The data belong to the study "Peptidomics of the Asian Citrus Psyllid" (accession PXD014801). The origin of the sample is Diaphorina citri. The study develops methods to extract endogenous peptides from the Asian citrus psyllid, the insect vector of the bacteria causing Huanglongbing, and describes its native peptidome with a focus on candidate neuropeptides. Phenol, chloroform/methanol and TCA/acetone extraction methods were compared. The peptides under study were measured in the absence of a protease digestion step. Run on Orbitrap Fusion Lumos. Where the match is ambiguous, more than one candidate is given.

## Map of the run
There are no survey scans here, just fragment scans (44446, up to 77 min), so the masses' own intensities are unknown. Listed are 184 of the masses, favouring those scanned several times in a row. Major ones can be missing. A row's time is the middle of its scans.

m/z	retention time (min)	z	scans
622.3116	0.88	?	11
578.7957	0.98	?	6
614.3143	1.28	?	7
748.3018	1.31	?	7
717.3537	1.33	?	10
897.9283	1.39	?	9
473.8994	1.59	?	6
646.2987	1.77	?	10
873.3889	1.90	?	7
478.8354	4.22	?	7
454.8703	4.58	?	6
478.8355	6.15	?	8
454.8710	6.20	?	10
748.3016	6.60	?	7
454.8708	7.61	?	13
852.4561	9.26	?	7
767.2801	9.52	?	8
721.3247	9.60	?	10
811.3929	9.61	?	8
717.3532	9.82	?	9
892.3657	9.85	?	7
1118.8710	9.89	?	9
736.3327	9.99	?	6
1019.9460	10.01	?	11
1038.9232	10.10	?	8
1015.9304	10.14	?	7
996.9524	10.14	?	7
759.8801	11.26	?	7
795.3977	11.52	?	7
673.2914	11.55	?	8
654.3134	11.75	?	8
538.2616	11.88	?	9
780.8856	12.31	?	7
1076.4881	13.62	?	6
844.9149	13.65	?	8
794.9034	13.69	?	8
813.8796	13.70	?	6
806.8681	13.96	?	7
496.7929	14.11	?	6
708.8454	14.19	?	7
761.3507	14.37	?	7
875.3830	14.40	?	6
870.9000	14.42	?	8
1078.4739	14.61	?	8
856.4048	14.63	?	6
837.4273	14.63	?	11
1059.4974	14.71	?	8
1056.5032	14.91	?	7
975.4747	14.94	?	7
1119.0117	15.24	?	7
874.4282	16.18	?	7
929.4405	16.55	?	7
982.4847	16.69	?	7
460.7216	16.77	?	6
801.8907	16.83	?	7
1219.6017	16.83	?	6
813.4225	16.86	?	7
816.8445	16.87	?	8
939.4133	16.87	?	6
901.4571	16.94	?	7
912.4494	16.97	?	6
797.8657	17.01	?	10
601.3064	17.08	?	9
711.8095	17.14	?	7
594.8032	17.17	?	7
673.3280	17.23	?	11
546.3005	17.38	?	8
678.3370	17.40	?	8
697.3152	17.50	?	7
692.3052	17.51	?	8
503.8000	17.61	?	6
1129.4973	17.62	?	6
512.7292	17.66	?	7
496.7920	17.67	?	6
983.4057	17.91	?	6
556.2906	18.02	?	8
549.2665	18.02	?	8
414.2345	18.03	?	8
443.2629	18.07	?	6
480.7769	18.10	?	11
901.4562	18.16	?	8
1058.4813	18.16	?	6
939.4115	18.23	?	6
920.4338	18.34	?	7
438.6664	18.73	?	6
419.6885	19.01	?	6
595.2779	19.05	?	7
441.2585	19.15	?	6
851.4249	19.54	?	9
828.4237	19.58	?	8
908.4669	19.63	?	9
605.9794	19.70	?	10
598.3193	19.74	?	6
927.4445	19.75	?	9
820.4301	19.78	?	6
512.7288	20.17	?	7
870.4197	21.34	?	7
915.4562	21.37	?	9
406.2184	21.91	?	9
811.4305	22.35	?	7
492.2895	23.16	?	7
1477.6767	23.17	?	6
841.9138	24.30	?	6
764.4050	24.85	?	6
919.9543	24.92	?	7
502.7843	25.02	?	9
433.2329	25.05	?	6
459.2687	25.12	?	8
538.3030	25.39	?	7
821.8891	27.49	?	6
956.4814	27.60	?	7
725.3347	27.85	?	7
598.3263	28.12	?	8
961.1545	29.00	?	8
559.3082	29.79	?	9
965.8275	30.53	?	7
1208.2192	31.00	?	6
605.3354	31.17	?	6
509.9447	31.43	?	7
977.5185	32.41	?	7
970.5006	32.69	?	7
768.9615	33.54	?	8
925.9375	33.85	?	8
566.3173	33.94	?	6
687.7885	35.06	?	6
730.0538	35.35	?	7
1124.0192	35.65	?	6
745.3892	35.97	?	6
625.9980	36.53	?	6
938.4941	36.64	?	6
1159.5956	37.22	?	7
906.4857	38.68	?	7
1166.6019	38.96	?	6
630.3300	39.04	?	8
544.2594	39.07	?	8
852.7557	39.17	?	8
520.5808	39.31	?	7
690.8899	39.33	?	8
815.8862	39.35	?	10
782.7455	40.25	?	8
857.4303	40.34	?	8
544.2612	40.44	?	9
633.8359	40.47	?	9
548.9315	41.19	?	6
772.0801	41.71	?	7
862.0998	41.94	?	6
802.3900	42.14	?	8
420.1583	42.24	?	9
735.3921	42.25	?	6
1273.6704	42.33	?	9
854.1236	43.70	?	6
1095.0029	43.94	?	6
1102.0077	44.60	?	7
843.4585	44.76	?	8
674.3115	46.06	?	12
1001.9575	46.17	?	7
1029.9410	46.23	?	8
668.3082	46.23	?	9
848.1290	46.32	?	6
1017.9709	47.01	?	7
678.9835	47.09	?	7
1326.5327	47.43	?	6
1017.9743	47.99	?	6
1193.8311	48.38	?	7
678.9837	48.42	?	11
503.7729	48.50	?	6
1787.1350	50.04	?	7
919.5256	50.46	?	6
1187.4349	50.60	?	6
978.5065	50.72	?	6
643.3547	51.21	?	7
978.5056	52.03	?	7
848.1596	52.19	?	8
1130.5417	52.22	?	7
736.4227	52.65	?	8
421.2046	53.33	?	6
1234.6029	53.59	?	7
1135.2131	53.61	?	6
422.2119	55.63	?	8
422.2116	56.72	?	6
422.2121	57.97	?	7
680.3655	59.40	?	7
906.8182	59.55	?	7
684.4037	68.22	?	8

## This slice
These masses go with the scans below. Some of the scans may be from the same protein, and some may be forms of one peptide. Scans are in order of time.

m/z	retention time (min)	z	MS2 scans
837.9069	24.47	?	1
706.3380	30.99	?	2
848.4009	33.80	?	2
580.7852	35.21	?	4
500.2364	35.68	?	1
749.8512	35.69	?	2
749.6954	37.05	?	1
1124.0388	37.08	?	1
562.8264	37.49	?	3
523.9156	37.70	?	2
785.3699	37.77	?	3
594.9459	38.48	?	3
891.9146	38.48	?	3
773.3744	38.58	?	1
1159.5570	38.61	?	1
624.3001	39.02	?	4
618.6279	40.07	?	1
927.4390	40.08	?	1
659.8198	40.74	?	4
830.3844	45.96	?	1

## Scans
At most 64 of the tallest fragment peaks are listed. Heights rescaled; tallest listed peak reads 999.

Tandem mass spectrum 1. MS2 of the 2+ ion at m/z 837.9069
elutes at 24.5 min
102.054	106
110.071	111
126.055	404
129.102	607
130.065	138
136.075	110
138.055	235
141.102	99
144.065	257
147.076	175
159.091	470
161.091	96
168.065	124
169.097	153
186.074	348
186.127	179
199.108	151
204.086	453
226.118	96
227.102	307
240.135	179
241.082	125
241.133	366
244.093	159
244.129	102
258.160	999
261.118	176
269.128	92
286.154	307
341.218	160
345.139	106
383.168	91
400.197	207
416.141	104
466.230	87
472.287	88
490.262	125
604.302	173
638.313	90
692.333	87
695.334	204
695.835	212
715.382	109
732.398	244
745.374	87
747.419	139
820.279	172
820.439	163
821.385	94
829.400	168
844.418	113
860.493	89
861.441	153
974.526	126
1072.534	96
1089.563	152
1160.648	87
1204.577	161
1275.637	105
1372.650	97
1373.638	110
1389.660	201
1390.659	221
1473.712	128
Candidates:
* WVNADDLEKNKTNQ, probability 99%
Explained peaks: 102.054 = immonium E, 147.076 = y1+, 159.091 = immonium W, 244.093 = y2-NH3+, 258.160 = a2+, 261.118 = y2+, 286.154 = b2+, 345.139 = y3-NH3+, 383.168 = b3-NH3+, 400.197 = b3+, 416.141 = int NADD, 472.287 = int KNKT, 490.262 = y4+, 604.302 = y5+, 638.313 = y11++, 695.334 = y12++, 695.835 = y12++ 13C, 732.398 = y6+, 829.400 = precursor-NH3++, 844.418 = y7-NH3+, 861.441 = y7+, 974.526 = y8+, 1072.534 = y9-NH3+, 1204.577 = y10+, 1389.660 = y12+, 1390.659 = y12+ 13C

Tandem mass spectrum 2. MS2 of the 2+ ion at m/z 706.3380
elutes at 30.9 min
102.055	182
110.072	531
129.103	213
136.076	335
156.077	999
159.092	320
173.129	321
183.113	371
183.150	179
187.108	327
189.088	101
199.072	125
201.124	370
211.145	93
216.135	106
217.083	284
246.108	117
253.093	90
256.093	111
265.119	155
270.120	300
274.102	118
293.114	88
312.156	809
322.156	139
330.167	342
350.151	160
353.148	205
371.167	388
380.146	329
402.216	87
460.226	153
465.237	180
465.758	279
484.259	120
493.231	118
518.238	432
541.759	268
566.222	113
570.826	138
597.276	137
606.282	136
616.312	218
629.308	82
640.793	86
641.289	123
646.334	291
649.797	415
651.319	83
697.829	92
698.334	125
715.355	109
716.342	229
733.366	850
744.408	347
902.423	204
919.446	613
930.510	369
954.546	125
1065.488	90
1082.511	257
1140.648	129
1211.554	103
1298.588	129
Candidates:
* ISEYWSKFTNH, probability 99%
Explained peaks: 102.055 = immonium E, 110.072 = immonium H, 136.076 = immonium Y, 156.077 = y1+, 159.092 = immonium W, 173.129 = a2+, 183.113 = b2-H2O+, 189.088 = int SE-CO, 199.072 = int SE-H2O, 201.124 = b2+, 216.135 = int SK, 217.083 = int SE, 253.093 = y2-NH3+, 265.119 = int EY-CO, 270.120 = y2+, 293.114 = int EY, 312.156 = b3-H2O+, 322.156 = int YW-CO, 330.167 = b3+, 350.151 = int YW, 371.167 = y3+, 380.146 = int SEY, 402.216 = int WSK, 460.226 = y7++, 465.237 = a4+, 493.231 = b4+, 518.238 = y4+, 541.759 = y8++, 597.276 = y9-H2O++, 606.282 = y9++, 629.308 = y5-NH3+, 640.793 = y10-H2O++, 641.289 = y10-NH3++, 646.334 = y5+, 649.797 = y10++, 697.829 = precursor-NH3++, 698.334 = precursor-NH3++ 13C, 715.355 = y6-H2O+, 716.342 = y6-NH3+, 733.366 = y6+, 902.423 = y7-NH3+, 919.446 = y7+, 1065.488 = y8-NH3+, 1082.511 = y8+, 1211.554 = y9+, 1298.588 = y10+

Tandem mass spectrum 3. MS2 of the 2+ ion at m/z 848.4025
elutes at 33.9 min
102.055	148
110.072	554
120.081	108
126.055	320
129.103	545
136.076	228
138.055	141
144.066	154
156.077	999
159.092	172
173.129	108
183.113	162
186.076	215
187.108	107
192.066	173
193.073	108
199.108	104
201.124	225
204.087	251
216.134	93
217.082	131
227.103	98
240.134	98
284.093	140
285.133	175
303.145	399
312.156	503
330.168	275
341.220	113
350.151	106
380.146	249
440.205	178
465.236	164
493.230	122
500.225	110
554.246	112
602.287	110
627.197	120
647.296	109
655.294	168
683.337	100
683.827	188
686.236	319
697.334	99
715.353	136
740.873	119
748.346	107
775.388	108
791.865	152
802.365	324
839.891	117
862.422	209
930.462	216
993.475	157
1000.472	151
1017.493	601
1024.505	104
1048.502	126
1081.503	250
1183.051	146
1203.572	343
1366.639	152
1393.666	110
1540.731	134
Compared with scan 2, this peptide measures about 284.13 Da heavier. The peaks in common include that scan's b2+, b3+, b4+ and y1+. Moved by the same mass: scan 2's y2+ to 554.246 (y4+ here), y3+ to 655.294 (y5+ here), y4+ to 802.365 (y6+ here), y5+ to 930.462 (y7+ here), y6+ to 1017.493 (y8+ here).
Candidates:
* ISEYWSKFTNHFH, probability 99%
Explained peaks: 102.055 = immonium E, 110.072 = immonium H, 120.081 = immonium F, 136.076 = immonium Y, 156.077 = y1+, 159.092 = immonium W, 173.129 = a2+, 183.113 = b2-H2O+, 201.124 = b2+, 216.134 = int SK, 217.082 = int SE, 285.133 = y2-H2O+, 303.145 = y2+, 312.156 = b3-H2O+, 330.168 = b3+, 350.151 = int YW, 380.146 = int SEY, 440.205 = y3+, 465.236 = a4+, 493.230 = b4+, 500.225 = int FTNH, 554.246 = y4+, 602.287 = y9++, 655.294 = y5+, 683.827 = y10++, 697.334 = b11++, 748.346 = y11++, 791.865 = y12++, 802.365 = y6+, 839.891 = precursor-NH3++, 930.462 = y7+, 1000.472 = y8-NH3+, 1017.493 = y8+, 1203.572 = y9+, 1366.639 = y10+, 1393.666 = b11+, 1540.731 = b12+

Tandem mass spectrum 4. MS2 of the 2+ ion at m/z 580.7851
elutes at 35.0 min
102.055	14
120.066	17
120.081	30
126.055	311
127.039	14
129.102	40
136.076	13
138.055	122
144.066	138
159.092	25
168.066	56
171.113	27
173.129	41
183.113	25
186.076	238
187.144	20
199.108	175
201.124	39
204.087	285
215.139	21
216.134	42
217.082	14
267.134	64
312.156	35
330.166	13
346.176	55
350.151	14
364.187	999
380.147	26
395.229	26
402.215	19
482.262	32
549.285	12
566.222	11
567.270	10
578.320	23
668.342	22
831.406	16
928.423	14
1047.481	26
Relative to scan 2, this peptide measures about 251.11 Da lighter. The peaks in common include that scan's b2+ and b3+. Moved by the same mass: that scan's y3+ to 120.066 (y1+ here), y4+ to 267.134 (y2+ here), y5+ to 395.229 (y3+ here), y6+ to 482.262 (y4+ here), y7+ to 668.342 (y5+ here).
Candidates:
* ISEYWSKFT, probability 90%
Explained peaks: 102.055 = y1-H2O+, 120.066 = y1+, 120.081 = immonium F, 136.076 = immonium Y, 159.092 = immonium W, 173.129 = a2+, 183.113 = b2-H2O+, 201.124 = b2+, 267.134 = y2+, 312.156 = b3-H2O+, 330.166 = b3+, 395.229 = y3+, 482.262 = y4+, 668.342 = y5+, 831.406 = y6+, 1047.481 = y8+

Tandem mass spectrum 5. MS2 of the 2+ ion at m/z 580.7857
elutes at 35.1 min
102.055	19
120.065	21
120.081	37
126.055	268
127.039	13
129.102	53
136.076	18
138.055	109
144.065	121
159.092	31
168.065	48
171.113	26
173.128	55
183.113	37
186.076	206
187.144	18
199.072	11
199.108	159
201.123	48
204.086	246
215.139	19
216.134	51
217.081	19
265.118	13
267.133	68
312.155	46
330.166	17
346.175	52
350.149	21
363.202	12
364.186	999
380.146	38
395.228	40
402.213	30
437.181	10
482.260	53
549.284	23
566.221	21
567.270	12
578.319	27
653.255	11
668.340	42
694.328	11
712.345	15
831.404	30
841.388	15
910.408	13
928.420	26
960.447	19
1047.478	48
The same precursor as scan 4 and at about the same time. Recurring here: scan 4's b3+, y1+, y2+, y3+, y4+, y5+, y6+ and y8+.
Candidates:
* ISEYWSKFT, probability 99%
Explained peaks: 102.055 = y1-H2O+, 120.065 = y1+, 120.081 = immonium F, 136.076 = immonium Y, 159.092 = immonium W, 173.128 = a2+, 183.113 = b2-H2O+, 201.123 = b2+, 267.133 = y2+, 312.155 = b3-H2O+, 330.166 = b3+, 395.228 = y3+, 482.260 = y4+, 668.340 = y5+, 831.404 = y6+, 960.447 = y7+, 1047.478 = y8+

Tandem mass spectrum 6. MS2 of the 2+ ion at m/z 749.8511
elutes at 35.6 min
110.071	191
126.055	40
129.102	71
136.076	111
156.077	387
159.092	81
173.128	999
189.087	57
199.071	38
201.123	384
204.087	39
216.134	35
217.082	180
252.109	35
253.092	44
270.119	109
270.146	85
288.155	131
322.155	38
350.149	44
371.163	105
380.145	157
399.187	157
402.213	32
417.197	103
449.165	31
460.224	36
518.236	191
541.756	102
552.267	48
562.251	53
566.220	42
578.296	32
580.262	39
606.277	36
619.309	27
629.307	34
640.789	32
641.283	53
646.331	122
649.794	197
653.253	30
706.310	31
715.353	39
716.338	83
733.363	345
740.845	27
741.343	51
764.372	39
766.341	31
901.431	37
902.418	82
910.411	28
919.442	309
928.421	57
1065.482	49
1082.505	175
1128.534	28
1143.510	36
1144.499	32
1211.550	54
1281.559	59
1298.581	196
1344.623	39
Compared with scan 2, the neutral mass is about 87.03 Da heavier. The peaks in common include scan 2's y7+, y7++, y8+, y8++, y9+, y9++, y10+ and y10++. Shifted by that mass: that scan's b2+ to 288.155 (b3+ here), b3+ to 417.197 (b4+ here), b4+ to 580.262 (b5+ here).
Candidates:
* SISEYWSKFTNH, probability 99%
Explained peaks: 110.071 = immonium H, 136.076 = immonium Y, 156.077 = y1+, 159.092 = immonium W, 173.128 = a2+, 189.087 = int SE-CO, 199.071 = int SE-H2O, 201.123 = b2+, 216.134 = int SK, 217.082 = int SE, 252.109 = y2-H2O+, 253.092 = y2-NH3+, 270.119 = y2+, 270.146 = b3-H2O+, 288.155 = b3+, 322.155 = int YW-CO, 350.149 = int YW, 371.163 = y3+, 380.145 = int SEY, 399.187 = b4-H2O+, 402.213 = int WSK, 417.197 = b4+, 460.224 = y7++, 518.236 = y4+, 541.756 = y8++, 552.267 = a5+, 562.251 = b5-H2O+, 580.262 = b5+, 606.277 = y9++, 629.307 = y5-NH3+, 640.789 = y10-H2O++, 641.283 = y10-NH3++, 646.331 = y5+, 649.794 = y10++, 715.353 = y6-H2O+, 716.338 = y6-NH3+, 733.363 = y6+, 740.845 = precursor-H2O++, 741.343 = precursor-NH3++, 766.341 = b6+, 901.431 = y7-H2O+, 902.418 = y7-NH3+, 919.442 = y7+, 1065.482 = y8-NH3+, 1082.505 = y8+, 1128.534 = b9+, 1211.550 = y9+, 1281.559 = y10-NH3+, 1298.581 = y10+

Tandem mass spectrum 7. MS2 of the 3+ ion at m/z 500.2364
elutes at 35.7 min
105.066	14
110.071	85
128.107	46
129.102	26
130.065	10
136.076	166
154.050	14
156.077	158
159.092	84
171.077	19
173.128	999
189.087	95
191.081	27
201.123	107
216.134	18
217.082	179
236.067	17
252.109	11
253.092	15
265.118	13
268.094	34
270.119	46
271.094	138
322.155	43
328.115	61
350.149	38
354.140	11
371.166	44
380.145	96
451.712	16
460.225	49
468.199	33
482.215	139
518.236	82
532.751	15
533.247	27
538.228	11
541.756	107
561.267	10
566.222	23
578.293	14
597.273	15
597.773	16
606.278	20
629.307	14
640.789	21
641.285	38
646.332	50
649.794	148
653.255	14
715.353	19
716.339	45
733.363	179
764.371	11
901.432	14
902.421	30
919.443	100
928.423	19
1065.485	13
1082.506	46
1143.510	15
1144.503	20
The same neutral mass as scan 6, at another charge and at about the same time. The peaks in common include scan 6's y5+, y6+, y7+, y7++, y8+, y8++, y9++ and y10++.
Candidates:
* SISEYWSKFTNH, probability 99%
Explained peaks: 110.071 = immonium H, 136.076 = immonium Y, 156.077 = y1+, 159.092 = immonium W, 173.128 = a2+, 189.087 = int SE-CO, 201.123 = b2+, 216.134 = int SK, 217.082 = int SE, 252.109 = y2-H2O+, 253.092 = y2-NH3+, 270.119 = y2+, 322.155 = int YW-CO, 350.149 = int YW, 354.140 = y3-NH3+, 371.166 = y3+, 380.145 = int SEY, 451.712 = y7-NH3++, 460.225 = y7++, 518.236 = y4+, 532.751 = y8-H2O++, 533.247 = y8-NH3++, 541.756 = y8++, 566.222 = int SEYW, 597.273 = y9-H2O++, 597.773 = y9-H2O++ 13C, 606.278 = y9++, 629.307 = y5-NH3+, 640.789 = y10-H2O++, 641.285 = y10-NH3++, 646.332 = y5+, 649.794 = y10++, 715.353 = y6-H2O+, 716.339 = y6-NH3+, 733.363 = y6+, 901.432 = y7-H2O+, 902.421 = y7-NH3+, 919.443 = y7+, 1065.485 = y8-NH3+, 1082.506 = y8+

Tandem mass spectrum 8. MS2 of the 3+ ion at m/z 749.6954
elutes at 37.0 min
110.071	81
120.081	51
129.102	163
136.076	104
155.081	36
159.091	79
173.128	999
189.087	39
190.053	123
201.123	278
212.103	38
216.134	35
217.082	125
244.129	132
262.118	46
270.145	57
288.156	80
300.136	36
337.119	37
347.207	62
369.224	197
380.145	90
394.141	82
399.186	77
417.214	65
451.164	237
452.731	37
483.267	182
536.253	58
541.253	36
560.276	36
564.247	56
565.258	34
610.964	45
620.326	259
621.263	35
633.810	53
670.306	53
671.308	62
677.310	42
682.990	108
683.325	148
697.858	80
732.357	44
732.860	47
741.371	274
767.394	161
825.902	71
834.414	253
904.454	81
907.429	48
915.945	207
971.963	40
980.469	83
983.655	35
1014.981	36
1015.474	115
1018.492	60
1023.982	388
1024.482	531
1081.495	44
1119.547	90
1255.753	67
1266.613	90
Relative to scan 6, the neutral mass is about 748.38 Da heavier. Recurring here: that scan's b2+ and b3+. Shifted by that mass, divided by the ion's charge: scan 6's y1+ to 904.454 (y7+ here), y2+ to 1018.492 (y8+ here), y3+ to 1119.547 (y9+ here), y4+ to 1266.613 (y10+ here), y7++ to 834.414 (y13++ here).
Candidates:
* SISEYWSKFTNHFHNPRP, probability 99%
Explained peaks: 110.071 = immonium H, 120.081 = immonium F, 136.076 = immonium Y, 159.091 = immonium W, 173.128 = a2+, 189.087 = int SE-CO, 201.123 = b2+, 212.103 = int NP, 216.134 = int SK, 217.082 = int SE, 270.145 = b3-H2O+, 288.156 = b3+, 369.224 = y3+, 380.145 = int SEY, 399.186 = b4-H2O+, 452.731 = y7++, 483.267 = y4+, 560.276 = y9++, 620.326 = y5+, 633.810 = y10++, 682.990 = y16+++, 683.325 = y16+++ 13C, 697.858 = y11++, 732.860 = y12-NH3++, 741.371 = y12++, 767.394 = y6+, 825.902 = y13-NH3++, 834.414 = y13++, 904.454 = y7+, 907.429 = y14-NH3++, 915.945 = y14++, 980.469 = y15++, 1014.981 = y16-H2O++, 1015.474 = y16-NH3++, 1018.492 = y8+, 1023.982 = y16++, 1024.482 = y16++ 13C, 1119.547 = y9+, 1266.613 = y10+

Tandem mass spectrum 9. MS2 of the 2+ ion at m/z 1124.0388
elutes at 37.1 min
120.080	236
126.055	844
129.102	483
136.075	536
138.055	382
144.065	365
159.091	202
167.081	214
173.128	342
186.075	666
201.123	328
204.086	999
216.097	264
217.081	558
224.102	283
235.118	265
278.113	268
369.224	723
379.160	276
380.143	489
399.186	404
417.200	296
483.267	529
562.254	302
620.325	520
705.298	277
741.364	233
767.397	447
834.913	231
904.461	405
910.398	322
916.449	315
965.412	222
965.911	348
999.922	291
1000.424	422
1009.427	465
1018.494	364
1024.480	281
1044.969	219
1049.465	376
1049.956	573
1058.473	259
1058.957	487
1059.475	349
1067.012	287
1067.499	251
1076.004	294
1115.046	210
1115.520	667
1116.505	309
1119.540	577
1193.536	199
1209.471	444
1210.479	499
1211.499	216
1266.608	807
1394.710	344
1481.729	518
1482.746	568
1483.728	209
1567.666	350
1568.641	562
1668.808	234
The same neutral mass as scan 8, in a different charge state and at about the same time. Shared peaks include scan 8's y4+, y5+, y6+, y7+, y8+, y9+, y10+ and y12++.
Candidates:
* SISEYWSKFTNHFHNPRP, probability 99%
Explained peaks: 120.080 = immonium F, 136.075 = immonium Y, 159.091 = immonium W, 173.128 = a2+, 201.123 = b2+, 369.224 = y3+, 380.143 = int SEY, 399.186 = b4-H2O+, 417.200 = b4+, 483.267 = y4+, 562.254 = b5-H2O+, 620.325 = y5+, 741.364 = y12++, 767.397 = y6+, 904.461 = y7+, 1018.494 = y8+, 1115.046 = precursor-H2O++, 1115.520 = precursor-NH3++, 1119.540 = y9+, 1266.608 = y10+, 1394.710 = y11+, 1481.729 = y12+

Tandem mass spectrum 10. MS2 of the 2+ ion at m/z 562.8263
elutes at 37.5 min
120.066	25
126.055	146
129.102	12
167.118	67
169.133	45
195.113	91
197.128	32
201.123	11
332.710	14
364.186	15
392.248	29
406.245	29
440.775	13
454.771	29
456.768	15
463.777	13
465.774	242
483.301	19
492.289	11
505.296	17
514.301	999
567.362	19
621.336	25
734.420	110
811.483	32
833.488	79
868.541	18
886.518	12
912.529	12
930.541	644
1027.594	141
Candidates:
* PPPVIRTPFT, probability 99%
Explained peaks: 120.066 = y1+, 167.118 = a2+, 169.133 = int PV-CO, 195.113 = b2+, 197.128 = int PV, 364.186 = y3+, 456.768 = y8-H2O++, 465.774 = y8++, 505.296 = y9-H2O++, 514.301 = y9++, 567.362 = int PVIRT, 621.336 = y5+, 734.420 = y6+, 833.488 = y7+, 912.529 = y8-H2O+, 930.541 = y8+, 1027.594 = y9+

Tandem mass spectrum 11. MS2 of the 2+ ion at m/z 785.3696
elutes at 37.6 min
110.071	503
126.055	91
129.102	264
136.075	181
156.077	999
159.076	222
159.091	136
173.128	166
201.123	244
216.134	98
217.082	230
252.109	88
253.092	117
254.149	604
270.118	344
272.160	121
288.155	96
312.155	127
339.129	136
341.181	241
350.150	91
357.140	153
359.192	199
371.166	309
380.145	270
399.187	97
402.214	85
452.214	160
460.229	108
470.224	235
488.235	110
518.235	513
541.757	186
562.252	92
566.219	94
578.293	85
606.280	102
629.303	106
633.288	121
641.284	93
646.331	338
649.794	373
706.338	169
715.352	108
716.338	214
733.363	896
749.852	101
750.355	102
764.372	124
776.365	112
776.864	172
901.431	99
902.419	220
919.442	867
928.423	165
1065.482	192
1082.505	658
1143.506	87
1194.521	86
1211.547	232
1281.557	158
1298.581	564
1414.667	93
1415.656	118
Compared with scan 6, this peptide measures about 71.04 Da heavier. Recurring here: that scan's y7+, y7++, y8+, y8++, y9+, y9++, y10+ and y10++. Moved by the same mass: that scan's b2+ to 272.160 (b3+ here), b3+ to 359.192 (b4+ here), b4+ to 488.235 (b5+ here).
Candidates:
* ASISEYWSKFTNH, probability 99%
Explained peaks: 110.071 = immonium H, 136.075 = immonium Y, 156.077 = y1+, 159.076 = b2+, 159.091 = immonium W, 173.128 = int SI-CO, 201.123 = int SI, 216.134 = int SK, 217.082 = int SE, 252.109 = y2-H2O+, 253.092 = y2-NH3+, 254.149 = b3-H2O+, 270.118 = y2+, 272.160 = b3+, 288.155 = int SIS, 341.181 = b4-H2O+, 350.150 = int YW, 359.192 = b4+, 371.166 = y3+, 380.145 = int SEY, 402.214 = int WSK, 460.229 = y7++, 470.224 = b5-H2O+, 488.235 = b5+, 518.235 = y4+, 541.757 = y8++, 606.280 = y9++, 629.303 = y5-NH3+, 633.288 = b6-H2O+, 641.284 = y10-NH3++, 646.331 = y5+, 649.794 = y10++, 706.338 = y11++, 715.352 = y6-H2O+, 716.338 = y6-NH3+, 733.363 = y6+, 749.852 = y12++, 750.355 = y12++ 13C, 776.365 = precursor-H2O++, 776.864 = precursor-NH3++, 901.431 = y7-H2O+, 902.419 = y7-NH3+, 919.442 = y7+, 1065.482 = y8-NH3+, 1082.505 = y8+, 1194.521 = y9-NH3+, 1211.547 = y9+, 1281.557 = y10-NH3+, 1298.581 = y10+, 1414.667 = b12+

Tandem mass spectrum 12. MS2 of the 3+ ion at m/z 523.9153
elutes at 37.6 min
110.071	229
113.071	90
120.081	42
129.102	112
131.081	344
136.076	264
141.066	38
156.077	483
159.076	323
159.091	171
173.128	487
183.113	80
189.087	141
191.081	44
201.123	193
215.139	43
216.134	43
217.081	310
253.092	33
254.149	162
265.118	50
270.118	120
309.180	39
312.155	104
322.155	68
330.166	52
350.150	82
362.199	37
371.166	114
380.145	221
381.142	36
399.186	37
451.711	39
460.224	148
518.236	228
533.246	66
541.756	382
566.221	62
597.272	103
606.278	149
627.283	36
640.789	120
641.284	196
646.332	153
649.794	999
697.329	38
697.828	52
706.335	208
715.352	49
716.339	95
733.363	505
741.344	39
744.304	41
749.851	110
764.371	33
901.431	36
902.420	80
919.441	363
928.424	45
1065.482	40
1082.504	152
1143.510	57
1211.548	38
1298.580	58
Same neutral mass as scan 11, in a different charge state and at about the same time. Recurring here: scan 11's y8+, y8++, y9+, y9++, y10+, y10++, y11++ and y12++.
Candidates:
* ASISEYWSKFTNH, probability 99%
Explained peaks: 110.071 = immonium H, 120.081 = immonium F, 131.081 = a2+, 136.076 = immonium Y, 141.066 = b2-H2O+, 156.077 = y1+, 159.076 = b2+, 159.091 = immonium W, 173.128 = int SI-CO, 183.113 = int SI-H2O, 189.087 = int SE-CO, 201.123 = int SI, 216.134 = int SK, 217.081 = int SE, 253.092 = y2-NH3+, 254.149 = b3-H2O+, 270.118 = y2+, 312.155 = int ISE-H2O, 322.155 = int YW-CO, 330.166 = int ISE, 350.150 = int YW, 371.166 = y3+, 380.145 = int SEY, 451.711 = y7-NH3++, 460.224 = y7++, 518.236 = y4+, 533.246 = y8-NH3++, 541.756 = y8++, 566.221 = int SEYW, 597.272 = y9-H2O++, 606.278 = y9++, 640.789 = y10-H2O++, 641.284 = y10-NH3++, 646.332 = y5+, 649.794 = y10++, 697.329 = y11-H2O++, 697.828 = y11-NH3++, 706.335 = y11++, 715.352 = y6-H2O+, 716.339 = y6-NH3+, 733.363 = y6+, 741.344 = y12-NH3++, 749.851 = y12++, 901.431 = y7-H2O+, 902.420 = y7-NH3+, 919.441 = y7+, 1065.482 = y8-NH3+, 1082.504 = y8+, 1211.548 = y9+, 1298.580 = y10+

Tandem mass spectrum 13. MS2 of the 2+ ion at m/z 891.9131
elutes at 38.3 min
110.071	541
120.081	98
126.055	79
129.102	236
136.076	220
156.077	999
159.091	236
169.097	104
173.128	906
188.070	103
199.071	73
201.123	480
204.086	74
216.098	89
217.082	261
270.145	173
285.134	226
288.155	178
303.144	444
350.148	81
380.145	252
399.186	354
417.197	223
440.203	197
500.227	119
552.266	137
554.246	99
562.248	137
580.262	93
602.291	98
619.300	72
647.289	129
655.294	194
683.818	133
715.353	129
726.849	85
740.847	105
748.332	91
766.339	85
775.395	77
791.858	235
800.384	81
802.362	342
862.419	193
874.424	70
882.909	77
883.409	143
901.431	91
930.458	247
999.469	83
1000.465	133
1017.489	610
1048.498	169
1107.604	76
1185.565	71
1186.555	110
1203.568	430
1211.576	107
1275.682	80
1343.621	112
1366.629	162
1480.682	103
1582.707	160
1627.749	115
Relative to scan 3, this peptide measures about 87.02 Da heavier. The peaks in common include that scan's y6+, y7+, y8+, y9+, y9++, y10+, y10++ and y12++. Moved by the same mass, divided by the ion's charge: scan 3's b3+ to 417.197 (b4+ here), b4+ to 580.262 (b5+ here), b11+ to 1480.682 (b12+ here), b11++ to 740.847 (b12++ here), b12+ to 1627.749 (b13+ here).
Candidates:
* SISEYWSKFTNHFH, probability 99%
Explained peaks: 110.071 = immonium H, 120.081 = immonium F, 136.076 = immonium Y, 156.077 = y1+, 159.091 = immonium W, 173.128 = a2+, 199.071 = int SE-H2O, 201.123 = b2+, 216.098 = int TN, 217.082 = int SE, 270.145 = b3-H2O+, 285.134 = y2-H2O+, 288.155 = b3+, 303.144 = y2+, 350.148 = int YW, 380.145 = int SEY, 399.186 = b4-H2O+, 417.197 = b4+, 440.203 = y3+, 500.227 = int FTNH, 552.266 = a5+, 554.246 = y4+, 562.248 = b5-H2O+, 580.262 = b5+, 602.291 = y9++, 655.294 = y5+, 683.818 = y10++, 740.847 = b12++, 766.339 = b6+, 791.858 = y12++, 802.362 = y6+, 882.909 = precursor-H2O++, 883.409 = precursor-NH3++, 930.458 = y7+, 999.469 = y8-H2O+, 1000.465 = y8-NH3+, 1017.489 = y8+, 1185.565 = y9-H2O+, 1203.568 = y9+, 1211.576 = b10-H2O+, 1343.621 = b11+, 1366.629 = y10+, 1480.682 = b12+, 1582.707 = y12+, 1627.749 = b13+

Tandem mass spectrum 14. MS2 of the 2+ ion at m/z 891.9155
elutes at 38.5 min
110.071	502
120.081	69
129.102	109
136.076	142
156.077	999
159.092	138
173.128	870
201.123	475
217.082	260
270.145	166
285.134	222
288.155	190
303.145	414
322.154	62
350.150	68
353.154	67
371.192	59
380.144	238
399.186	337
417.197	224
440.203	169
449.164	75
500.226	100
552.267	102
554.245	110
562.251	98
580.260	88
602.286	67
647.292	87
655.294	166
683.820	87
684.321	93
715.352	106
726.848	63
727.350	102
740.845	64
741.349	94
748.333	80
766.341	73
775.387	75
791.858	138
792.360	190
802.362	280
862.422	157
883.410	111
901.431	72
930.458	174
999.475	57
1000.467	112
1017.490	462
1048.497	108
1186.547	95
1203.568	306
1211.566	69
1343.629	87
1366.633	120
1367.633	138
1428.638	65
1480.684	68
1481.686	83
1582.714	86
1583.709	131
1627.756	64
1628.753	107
Same precursor as scan 13 and at about the same time. Recurring here: that scan's y7+, y8+, y9+, y9++, y10+, y10++, y12+ and y12++.
Candidates:
* SISEYWSKFTNHFH, probability 99%
Explained peaks: 110.071 = immonium H, 120.081 = immonium F, 136.076 = immonium Y, 156.077 = y1+, 159.092 = immonium W, 173.128 = a2+, 201.123 = b2+, 217.082 = int SE, 270.145 = b3-H2O+, 285.134 = y2-H2O+, 288.155 = b3+, 303.145 = y2+, 322.154 = int YW-CO, 350.150 = int YW, 353.154 = int TNH, 380.144 = int SEY, 399.186 = b4-H2O+, 417.197 = b4+, 440.203 = y3+, 500.226 = int FTNH, 552.267 = a5+, 554.245 = y4+, 562.251 = b5-H2O+, 580.260 = b5+, 602.286 = y9++, 655.294 = y5+, 683.820 = y10++, 684.321 = y10++ 13C, 740.845 = b12++, 741.349 = b12++ 13C, 766.341 = b6+, 791.858 = y12++, 792.360 = y12++ 13C, 802.362 = y6+, 930.458 = y7+, 999.475 = y8-H2O+, 1000.467 = y8-NH3+, 1017.490 = y8+, 1186.547 = y9-NH3+, 1203.568 = y9+, 1211.566 = b10-H2O+, 1343.629 = b11+, 1366.633 = y10+, 1367.633 = y10+ 13C, 1480.684 = b12+, 1481.686 = b12+ 13C, 1582.714 = y12+, 1583.709 = y12+ 13C, 1627.756 = b13+, 1628.753 = b13+ 13C

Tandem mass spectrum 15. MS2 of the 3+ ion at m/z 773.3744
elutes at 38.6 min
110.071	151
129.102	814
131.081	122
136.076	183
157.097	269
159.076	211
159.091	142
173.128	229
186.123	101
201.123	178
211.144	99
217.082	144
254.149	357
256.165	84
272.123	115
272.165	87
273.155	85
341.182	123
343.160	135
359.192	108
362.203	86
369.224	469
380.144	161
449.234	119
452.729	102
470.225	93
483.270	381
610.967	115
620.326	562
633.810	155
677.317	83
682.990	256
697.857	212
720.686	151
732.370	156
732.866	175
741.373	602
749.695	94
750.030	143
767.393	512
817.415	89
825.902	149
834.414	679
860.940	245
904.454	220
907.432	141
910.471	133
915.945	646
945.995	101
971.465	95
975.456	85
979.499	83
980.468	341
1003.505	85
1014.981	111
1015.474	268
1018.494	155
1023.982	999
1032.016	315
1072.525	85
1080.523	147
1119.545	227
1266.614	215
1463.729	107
Relative to scan 8, the neutral mass is about 71.04 Da heavier. Recurring here: that scan's y10+, y10++, y11++, y12++, y13++, y14++, y15++ and y16+++. Moved by the same mass: that scan's b3+ to 359.192 (b4+ here).
Candidates:
* ASISEYWSKFTNHFHNPRP, probability 99%
Explained peaks: 110.071 = immonium H, 131.081 = a2+, 136.076 = immonium Y, 159.076 = b2+, 159.091 = immonium W, 173.128 = int SI-CO, 201.123 = int SI, 217.082 = int SE, 254.149 = b3-H2O+, 341.182 = b4-H2O+, 359.192 = b4+, 369.224 = y3+, 380.144 = int SEY, 452.729 = y7++, 470.225 = b5-H2O+, 483.270 = y4+, 620.326 = y5+, 633.810 = y10++, 682.990 = y16+++, 697.857 = y11++, 720.686 = y17+++, 732.370 = y12-H2O++, 732.866 = y12-NH3++, 741.373 = y12++, 749.695 = y18+++, 750.030 = y18+++ 13C, 767.393 = y6+, 825.902 = y13-NH3++, 834.414 = y13++, 904.454 = y7+, 907.432 = y14-NH3++, 915.945 = y14++, 971.465 = y15-H2O++, 975.456 = b16++, 980.468 = y15++, 1018.494 = y8+, 1023.982 = b17++, 1080.523 = y17++, 1119.545 = y9+, 1266.614 = y10+, 1463.729 = y12-H2O+

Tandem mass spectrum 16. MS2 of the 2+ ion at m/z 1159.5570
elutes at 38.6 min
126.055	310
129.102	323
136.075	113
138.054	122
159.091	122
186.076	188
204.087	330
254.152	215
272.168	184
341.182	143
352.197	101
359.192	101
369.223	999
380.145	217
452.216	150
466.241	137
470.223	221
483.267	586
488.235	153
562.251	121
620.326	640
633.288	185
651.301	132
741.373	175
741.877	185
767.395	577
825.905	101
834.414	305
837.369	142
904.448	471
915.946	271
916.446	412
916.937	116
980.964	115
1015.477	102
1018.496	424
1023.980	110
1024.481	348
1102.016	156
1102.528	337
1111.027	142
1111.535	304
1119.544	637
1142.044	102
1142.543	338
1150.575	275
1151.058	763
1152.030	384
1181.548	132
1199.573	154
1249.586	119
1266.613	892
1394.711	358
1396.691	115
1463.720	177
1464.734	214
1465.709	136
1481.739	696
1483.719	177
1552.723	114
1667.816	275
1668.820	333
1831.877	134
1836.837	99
Same neutral mass as scan 15, at another charge and at about the same time. Recurring here: scan 15's y6+, y7+, y8+, y9+, y10+, y12++, y13++ and y14++.
Candidates:
* ASISEYWSKFTNHFHNPRP, probability 99%
Explained peaks: 136.075 = immonium Y, 159.091 = immonium W, 254.152 = b3-H2O+, 272.168 = y2+, 341.182 = b4-H2O+, 352.197 = y3-NH3+, 359.192 = b4+, 369.223 = y3+, 380.145 = int SEY, 466.241 = y4-NH3+, 470.223 = b5-H2O+, 483.267 = y4+, 488.235 = b5+, 620.326 = y5+, 633.288 = b6-H2O+, 651.301 = b6+, 741.373 = y12++, 741.877 = y12++ 13C, 767.395 = y6+, 825.905 = y13-NH3++, 834.414 = y13++, 837.369 = b7+, 904.448 = y7+, 915.946 = y14++, 916.446 = y14++ 13C, 1018.496 = y8+, 1023.980 = b17++, 1119.544 = y9+, 1199.573 = b10+, 1249.586 = y10-NH3+, 1266.613 = y10+, 1394.711 = y11+, 1463.720 = y12-H2O+, 1464.734 = y12-H2O+ 13C, 1481.739 = y12+, 1667.816 = y13+, 1668.820 = y13+ 13C

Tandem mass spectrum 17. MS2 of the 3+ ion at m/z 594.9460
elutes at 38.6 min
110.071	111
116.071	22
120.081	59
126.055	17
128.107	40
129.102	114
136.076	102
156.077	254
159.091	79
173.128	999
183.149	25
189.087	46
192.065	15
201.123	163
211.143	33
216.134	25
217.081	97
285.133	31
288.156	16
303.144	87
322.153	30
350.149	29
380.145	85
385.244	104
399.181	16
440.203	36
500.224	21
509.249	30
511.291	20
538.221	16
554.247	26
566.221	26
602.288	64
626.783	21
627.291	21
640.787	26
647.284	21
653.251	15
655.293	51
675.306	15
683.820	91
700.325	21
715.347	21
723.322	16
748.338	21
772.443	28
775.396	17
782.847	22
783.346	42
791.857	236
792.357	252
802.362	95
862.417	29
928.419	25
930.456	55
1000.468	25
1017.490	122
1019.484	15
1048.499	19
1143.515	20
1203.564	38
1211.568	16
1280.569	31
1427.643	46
Same neutral mass as scan 14, in a different charge state and at about the same time. Recurring here: scan 14's y5+, y6+, y7+, y8+, y9+, y9++, y10++ and y12++.
Candidates:
* SISEYWSKFTNHFH, probability 99%
Explained peaks: 110.071 = immonium H, 120.081 = immonium F, 136.076 = immonium Y, 156.077 = y1+, 159.091 = immonium W, 173.128 = a2+, 189.087 = int SE-CO, 201.123 = b2+, 216.134 = int SK, 217.081 = int SE, 285.133 = y2-H2O+, 288.156 = b3+, 303.144 = y2+, 322.153 = int YW-CO, 350.149 = int YW, 380.145 = int SEY, 440.203 = y3+, 500.224 = int FTNH, 509.249 = y8++, 554.247 = y4+, 566.221 = int SEYW, 602.288 = y9++, 655.293 = y5+, 675.306 = y10-NH3++, 683.820 = y10++, 748.338 = y11++, 782.847 = y12-H2O++, 783.346 = y12-NH3++, 791.857 = y12++, 792.357 = y12++ 13C, 802.362 = y6+, 930.456 = y7+, 1000.468 = y8-NH3+, 1017.490 = y8+, 1203.564 = y9+, 1211.568 = b10-H2O+

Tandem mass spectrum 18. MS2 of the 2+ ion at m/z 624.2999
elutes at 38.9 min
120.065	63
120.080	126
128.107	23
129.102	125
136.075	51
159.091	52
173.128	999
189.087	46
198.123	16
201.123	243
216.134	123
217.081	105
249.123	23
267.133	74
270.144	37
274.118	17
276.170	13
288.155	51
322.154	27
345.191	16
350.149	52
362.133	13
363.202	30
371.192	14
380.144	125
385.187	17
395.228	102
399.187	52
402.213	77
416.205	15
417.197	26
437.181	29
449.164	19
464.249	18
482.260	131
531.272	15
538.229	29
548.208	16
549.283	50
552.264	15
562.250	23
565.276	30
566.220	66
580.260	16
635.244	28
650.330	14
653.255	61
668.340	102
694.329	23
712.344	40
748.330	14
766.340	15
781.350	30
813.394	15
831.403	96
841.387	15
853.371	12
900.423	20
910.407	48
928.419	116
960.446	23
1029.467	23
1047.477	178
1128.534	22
Against scan 5, this peptide measures about 87.03 Da heavier. Recurring here: that scan's y1+, y2+, y3+, y4+, y5+, y6+, y7+ and y8+. Shifted by that mass: scan 5's b2+ to 288.155 (b3+ here), b3+ to 417.197 (b4+ here).
Candidates:
* SISEYWSKFT, probability 99%
Explained peaks: 120.065 = y1+, 120.080 = immonium F, 136.075 = immonium Y, 159.091 = immonium W, 173.128 = a2+, 189.087 = int SE-CO, 198.123 = int SK-H2O, 201.123 = b2+, 216.134 = int SK, 217.081 = int SE, 249.123 = y2-H2O+, 267.133 = y2+, 270.144 = b3-H2O+, 274.118 = int WS, 276.170 = int KF, 288.155 = b3+, 322.154 = int YW-CO, 345.191 = int SKF-H2O, 350.149 = int YW, 362.133 = int SEY-H2O, 363.202 = int SKF, 380.144 = int SEY, 395.228 = y3+, 399.187 = b4-H2O+, 402.213 = int WSK, 416.205 = y6++, 417.197 = b4+, 437.181 = int YWS, 464.249 = y4-H2O+, 482.260 = y4+, 549.283 = int WSKF, 552.264 = a5+, 562.250 = b5-H2O+, 565.276 = int YWSK, 566.220 = int SEYW, 580.260 = b5+, 650.330 = y5-H2O+, 668.340 = y5+, 748.330 = b6-H2O+, 766.340 = b6+, 813.394 = y6-H2O+, 831.403 = y6+, 853.371 = b7+, 960.446 = y7+, 1029.467 = y8-H2O+, 1047.477 = y8+, 1128.534 = b9+

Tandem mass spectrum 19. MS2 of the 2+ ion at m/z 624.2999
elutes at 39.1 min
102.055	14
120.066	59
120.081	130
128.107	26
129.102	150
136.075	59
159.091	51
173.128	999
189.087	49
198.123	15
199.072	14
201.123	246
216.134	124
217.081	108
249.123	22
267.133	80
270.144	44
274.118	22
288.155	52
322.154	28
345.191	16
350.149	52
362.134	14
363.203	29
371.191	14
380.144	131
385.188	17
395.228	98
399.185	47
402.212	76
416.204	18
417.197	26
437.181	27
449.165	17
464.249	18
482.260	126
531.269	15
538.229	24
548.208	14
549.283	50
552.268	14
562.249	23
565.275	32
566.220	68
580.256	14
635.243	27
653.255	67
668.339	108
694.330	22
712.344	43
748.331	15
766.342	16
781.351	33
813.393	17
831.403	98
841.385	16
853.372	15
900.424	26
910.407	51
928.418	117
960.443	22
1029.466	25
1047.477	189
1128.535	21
The same precursor as scan 18 and at about the same time. Shared peaks include that scan's y2+, y3+, y4+, y5+, y6+, y6++, y7+ and y8+.
Candidates:
* SISEYWSKFT, probability 99%
Explained peaks: 102.055 = y1-H2O+, 120.066 = y1+, 120.081 = immonium F, 136.075 = immonium Y, 159.091 = immonium W, 173.128 = a2+, 189.087 = int SE-CO, 198.123 = int SK-H2O, 199.072 = int SE-H2O, 201.123 = b2+, 216.134 = int SK, 217.081 = int SE, 249.123 = y2-H2O+, 267.133 = y2+, 270.144 = b3-H2O+, 274.118 = int WS, 288.155 = b3+, 322.154 = int YW-CO, 345.191 = int SKF-H2O, 350.149 = int YW, 362.134 = int SEY-H2O, 363.203 = int SKF, 380.144 = int SEY, 395.228 = y3+, 399.185 = b4-H2O+, 402.212 = int WSK, 416.204 = y6++, 417.197 = b4+, 437.181 = int YWS, 464.249 = y4-H2O+, 482.260 = y4+, 549.283 = int WSKF, 552.268 = a5+, 562.249 = b5-H2O+, 565.275 = int YWSK, 566.220 = int SEYW, 580.256 = b5+, 668.339 = y5+, 748.331 = b6-H2O+, 766.342 = b6+, 813.393 = y6-H2O+, 831.403 = y6+, 853.372 = b7+, 960.443 = y7+, 1029.466 = y8-H2O+, 1047.477 = y8+, 1128.535 = b9+

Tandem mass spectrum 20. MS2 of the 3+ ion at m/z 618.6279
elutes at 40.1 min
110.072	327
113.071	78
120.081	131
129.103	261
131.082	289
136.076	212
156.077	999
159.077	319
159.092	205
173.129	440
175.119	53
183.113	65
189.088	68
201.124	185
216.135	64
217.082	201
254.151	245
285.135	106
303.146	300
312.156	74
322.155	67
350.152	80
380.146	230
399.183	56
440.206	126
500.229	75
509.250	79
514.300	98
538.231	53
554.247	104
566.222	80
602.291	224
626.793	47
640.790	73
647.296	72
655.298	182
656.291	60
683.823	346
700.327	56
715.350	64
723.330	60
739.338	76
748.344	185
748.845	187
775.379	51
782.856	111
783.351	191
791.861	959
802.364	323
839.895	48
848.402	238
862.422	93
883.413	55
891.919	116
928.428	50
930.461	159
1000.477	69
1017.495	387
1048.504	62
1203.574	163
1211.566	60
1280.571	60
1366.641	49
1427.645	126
Relative to scan 14, the neutral mass is about 71.05 Da heavier. Recurring here: scan 14's y6+, y7+, y8+, y9+, y9++, y10+, y10++ and y12++.
Candidates:
* ASISEYWSKFTNHFH, probability 99%
Explained peaks: 110.072 = immonium H, 120.081 = immonium F, 131.082 = a2+, 136.076 = immonium Y, 156.077 = y1+, 159.077 = b2+, 159.092 = immonium W, 173.129 = int SI-CO, 183.113 = int SI-H2O, 189.088 = int SE-CO, 201.124 = int SI, 216.135 = int SK, 217.082 = int SE, 254.151 = b3-H2O+, 285.135 = y2-H2O+, 303.146 = y2+, 322.155 = int YW-CO, 350.152 = int YW, 380.146 = int SEY, 440.206 = y3+, 500.229 = int FTNH, 509.250 = y8++, 554.247 = y4+, 602.291 = y9++, 655.298 = y5+, 683.823 = y10++, 739.338 = y11-H2O++, 748.344 = y11++, 748.845 = y11++ 13C, 782.856 = y12-H2O++, 783.351 = y12-NH3++, 791.861 = y12++, 802.364 = y6+, 839.895 = y13-NH3++, 848.402 = y13++, 883.413 = y14-NH3++, 891.919 = y14++, 930.461 = y7+, 1017.495 = y8+, 1203.574 = y9+, 1366.641 = y10+

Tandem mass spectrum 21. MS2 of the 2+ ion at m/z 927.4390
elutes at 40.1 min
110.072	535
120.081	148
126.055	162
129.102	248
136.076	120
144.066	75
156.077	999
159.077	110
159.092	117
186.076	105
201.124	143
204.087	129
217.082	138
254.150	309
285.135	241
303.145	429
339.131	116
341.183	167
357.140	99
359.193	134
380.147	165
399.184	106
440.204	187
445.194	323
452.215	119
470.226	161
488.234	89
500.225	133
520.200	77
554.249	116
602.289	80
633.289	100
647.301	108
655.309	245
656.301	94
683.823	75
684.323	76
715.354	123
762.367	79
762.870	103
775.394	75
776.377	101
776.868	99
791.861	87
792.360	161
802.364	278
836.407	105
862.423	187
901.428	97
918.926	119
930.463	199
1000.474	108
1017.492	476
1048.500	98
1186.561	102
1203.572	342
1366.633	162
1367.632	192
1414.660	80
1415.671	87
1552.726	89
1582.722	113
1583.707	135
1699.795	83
Same neutral mass as scan 20, in a different charge state and at about the same time. Shared peaks include that scan's y6+, y7+, y8+, y9+, y9++, y10+, y10++ and y12++.
Candidates:
* ASISEYWSKFTNHFH, probability 99%
Explained peaks: 110.072 = immonium H, 120.081 = immonium F, 136.076 = immonium Y, 156.077 = y1+, 159.077 = b2+, 159.092 = immonium W, 201.124 = int SI, 217.082 = int SE, 254.150 = b3-H2O+, 285.135 = y2-H2O+, 303.145 = y2+, 341.183 = b4-H2O+, 359.193 = b4+, 380.147 = int SEY, 440.204 = y3+, 470.226 = b5-H2O+, 488.234 = b5+, 500.225 = int FTNH, 554.249 = y4+, 602.289 = y9++, 633.289 = b6-H2O+, 683.823 = y10++, 684.323 = y10++ 13C, 776.377 = b13++, 791.861 = y12++, 792.360 = y12++ 13C, 802.364 = y6+, 918.926 = precursor-NH3++, 930.463 = y7+, 1000.474 = y8-NH3+, 1017.492 = y8+, 1186.561 = y9-NH3+, 1203.572 = y9+, 1366.633 = y10+, 1367.632 = y10+ 13C, 1414.660 = b12+, 1415.671 = b12+ 13C, 1582.722 = y12+

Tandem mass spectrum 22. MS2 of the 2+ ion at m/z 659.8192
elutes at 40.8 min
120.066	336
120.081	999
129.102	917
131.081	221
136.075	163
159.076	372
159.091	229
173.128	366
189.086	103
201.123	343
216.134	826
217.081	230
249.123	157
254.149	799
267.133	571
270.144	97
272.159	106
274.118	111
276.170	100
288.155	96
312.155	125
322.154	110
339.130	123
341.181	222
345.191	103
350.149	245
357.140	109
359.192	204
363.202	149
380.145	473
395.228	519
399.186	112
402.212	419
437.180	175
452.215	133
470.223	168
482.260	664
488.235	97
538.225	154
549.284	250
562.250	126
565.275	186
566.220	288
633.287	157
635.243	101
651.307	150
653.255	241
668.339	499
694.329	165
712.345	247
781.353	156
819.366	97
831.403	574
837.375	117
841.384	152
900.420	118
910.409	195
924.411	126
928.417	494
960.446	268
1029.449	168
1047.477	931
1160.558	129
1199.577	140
Against scan 18, the neutral mass is about 71.04 Da heavier. Shared peaks include scan 18's y1+, y2+, y3+, y4+, y5+, y6+, y7+ and y8+. Moved by the same mass: that scan's b2+ to 272.159 (b3+ here), b3+ to 359.192 (b4+ here), b4+ to 488.235 (b5+ here), b6+ to 837.375 (b7+ here), b7+ to 924.411 (b8+ here).
Candidates:
* ASISEYWSKFT, probability 99%
Explained peaks: 120.066 = y1+, 120.081 = immonium F, 131.081 = a2+, 136.075 = immonium Y, 159.076 = b2+, 159.091 = immonium W, 173.128 = int SI-CO, 189.086 = int SE-CO, 201.123 = int SI, 216.134 = int SK, 217.081 = int SE, 249.123 = y2-H2O+, 254.149 = b3-H2O+, 267.133 = y2+, 270.144 = int SIS-H2O, 272.159 = b3+, 274.118 = int WS, 276.170 = int KF, 288.155 = int SIS, 322.154 = int YW-CO, 341.181 = b4-H2O+, 345.191 = int SKF-H2O, 350.149 = int YW, 359.192 = b4+, 363.202 = int SKF, 380.145 = int SEY, 395.228 = y3+, 402.212 = int WSK, 437.180 = int YWS, 470.223 = b5-H2O+, 482.260 = y4+, 488.235 = b5+, 549.284 = int WSKF, 565.275 = int YWSK, 566.220 = int SEYW, 633.287 = b6-H2O+, 668.339 = y5+, 819.366 = b7-H2O+, 831.403 = y6+, 837.375 = b7+, 924.411 = b8+, 960.446 = y7+, 1047.477 = y8+, 1160.558 = y9+, 1199.577 = b10+

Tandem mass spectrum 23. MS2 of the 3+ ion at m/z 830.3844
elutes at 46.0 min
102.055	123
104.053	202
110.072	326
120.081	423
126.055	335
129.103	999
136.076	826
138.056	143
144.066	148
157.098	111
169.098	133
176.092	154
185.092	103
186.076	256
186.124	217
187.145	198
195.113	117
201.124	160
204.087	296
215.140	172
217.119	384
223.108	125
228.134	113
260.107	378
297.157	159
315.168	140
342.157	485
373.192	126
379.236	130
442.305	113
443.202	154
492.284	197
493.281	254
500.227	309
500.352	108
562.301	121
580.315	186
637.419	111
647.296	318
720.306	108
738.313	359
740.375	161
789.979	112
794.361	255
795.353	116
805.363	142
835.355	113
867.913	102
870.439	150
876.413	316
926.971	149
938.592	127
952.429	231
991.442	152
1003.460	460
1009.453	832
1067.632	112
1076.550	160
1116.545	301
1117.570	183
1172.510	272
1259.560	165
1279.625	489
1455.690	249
Candidates:
* GKEYMEPPALNSYGGTFFGTHW, probability 99%
Explained peaks: 102.055 = immonium E, 104.053 = immonium M, 110.072 = immonium H, 120.081 = immonium F, 136.076 = immonium Y, 169.098 = b2-NH3+, 186.124 = b2+, 195.113 = int PP, 228.134 = int LN, 297.157 = b3-H2O+, 315.168 = b3+, 342.157 = y2+, 379.236 = int PPAL, 443.202 = y3+, 493.281 = int PPALN, 500.227 = y4+, 647.296 = y5+, 720.306 = b6-H2O+, 738.313 = b6+, 794.361 = y6+, 835.355 = b7+, 867.913 = y16-NH3++, 876.413 = y16++, 952.429 = y8+, 991.442 = y9-H2O+, 1003.460 = b9+, 1009.453 = y9+, 1116.545 = b10+, 1172.510 = y10+, 1259.560 = y11+

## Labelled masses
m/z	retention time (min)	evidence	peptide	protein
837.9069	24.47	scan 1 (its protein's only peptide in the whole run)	WVNADDLEKNKTNQ	NADH dehydrogenase [ubiquinone] 1 alpha subcomplex subunit 11 (A0A1S3CWM4) (rests on one peptide)
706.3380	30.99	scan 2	ISEYWSKFTNH	Uncharacterized protein LOC108253501 (A0A1S4ELN8)
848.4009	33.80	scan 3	ISEYWSKFTNHFH	Uncharacterized protein LOC108253501 (A0A1S4ELN8)
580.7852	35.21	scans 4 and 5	ISEYWSKFT	Uncharacterized protein LOC108253501 (A0A1S4ELN8)
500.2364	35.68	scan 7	SISEYWSKFTNH	Uncharacterized protein LOC108253501 (A0A1S4ELN8)
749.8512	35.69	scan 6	SISEYWSKFTNH	Uncharacterized protein LOC108253501 (A0A1S4ELN8)
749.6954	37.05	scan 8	SISEYWSKFTNHFHNPRP	Uncharacterized protein LOC108253501 (A0A1S4ELN8)
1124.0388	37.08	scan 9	SISEYWSKFTNHFHNPRP	Uncharacterized protein LOC108253501 (A0A1S4ELN8)
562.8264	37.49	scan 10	PPPVIRTPFT	Uncharacterized protein LOC103512374 (A0A1S4EFQ3)
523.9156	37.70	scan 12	ASISEYWSKFTNH	Uncharacterized protein LOC108253501 (A0A1S4ELN8)
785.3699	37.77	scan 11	ASISEYWSKFTNH	Uncharacterized protein LOC108253501 (A0A1S4ELN8)
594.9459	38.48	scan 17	SISEYWSKFTNHFH	Uncharacterized protein LOC108253501 (A0A1S4ELN8)
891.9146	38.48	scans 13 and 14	SISEYWSKFTNHFH	Uncharacterized protein LOC108253501 (A0A1S4ELN8)
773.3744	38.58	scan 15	ASISEYWSKFTNHFHNPRP	Uncharacterized protein LOC108253501 (A0A1S4ELN8)
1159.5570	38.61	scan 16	ASISEYWSKFTNHFHNPRP	Uncharacterized protein LOC108253501 (A0A1S4ELN8)
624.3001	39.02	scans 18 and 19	SISEYWSKFT	Uncharacterized protein LOC108253501 (A0A1S4ELN8)
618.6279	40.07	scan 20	ASISEYWSKFTNHFH	Uncharacterized protein LOC108253501 (A0A1S4ELN8)
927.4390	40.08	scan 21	ASISEYWSKFTNHFH	Uncharacterized protein LOC108253501 (A0A1S4ELN8)
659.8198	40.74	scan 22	ASISEYWSKFT	Uncharacterized protein LOC108253501 (A0A1S4ELN8)
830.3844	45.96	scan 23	GKEYMEPPALNSYGGTFFGTHW	Uncharacterized protein LOC103512374 (A0A1S4EFQ3)

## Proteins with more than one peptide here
- Scans 2, 3, 4, 5, 6, 7, 8, 9, 11, 12, 13, 14, 15, 16, 17, 18, 19, 20, 21 and 22: 11 peptides of Uncharacterized protein LOC108253501 (LOC108253501, A0A1S4ELN8). These scans cover residues 23-41 of its 245 residues.
- Scans 10 and 23: 2 peptides of Uncharacterized protein LOC103512374 (LOC103512376, A0A1S4EFQ3). These scans cover residues 2-11 and 88-109 of its 109 residues.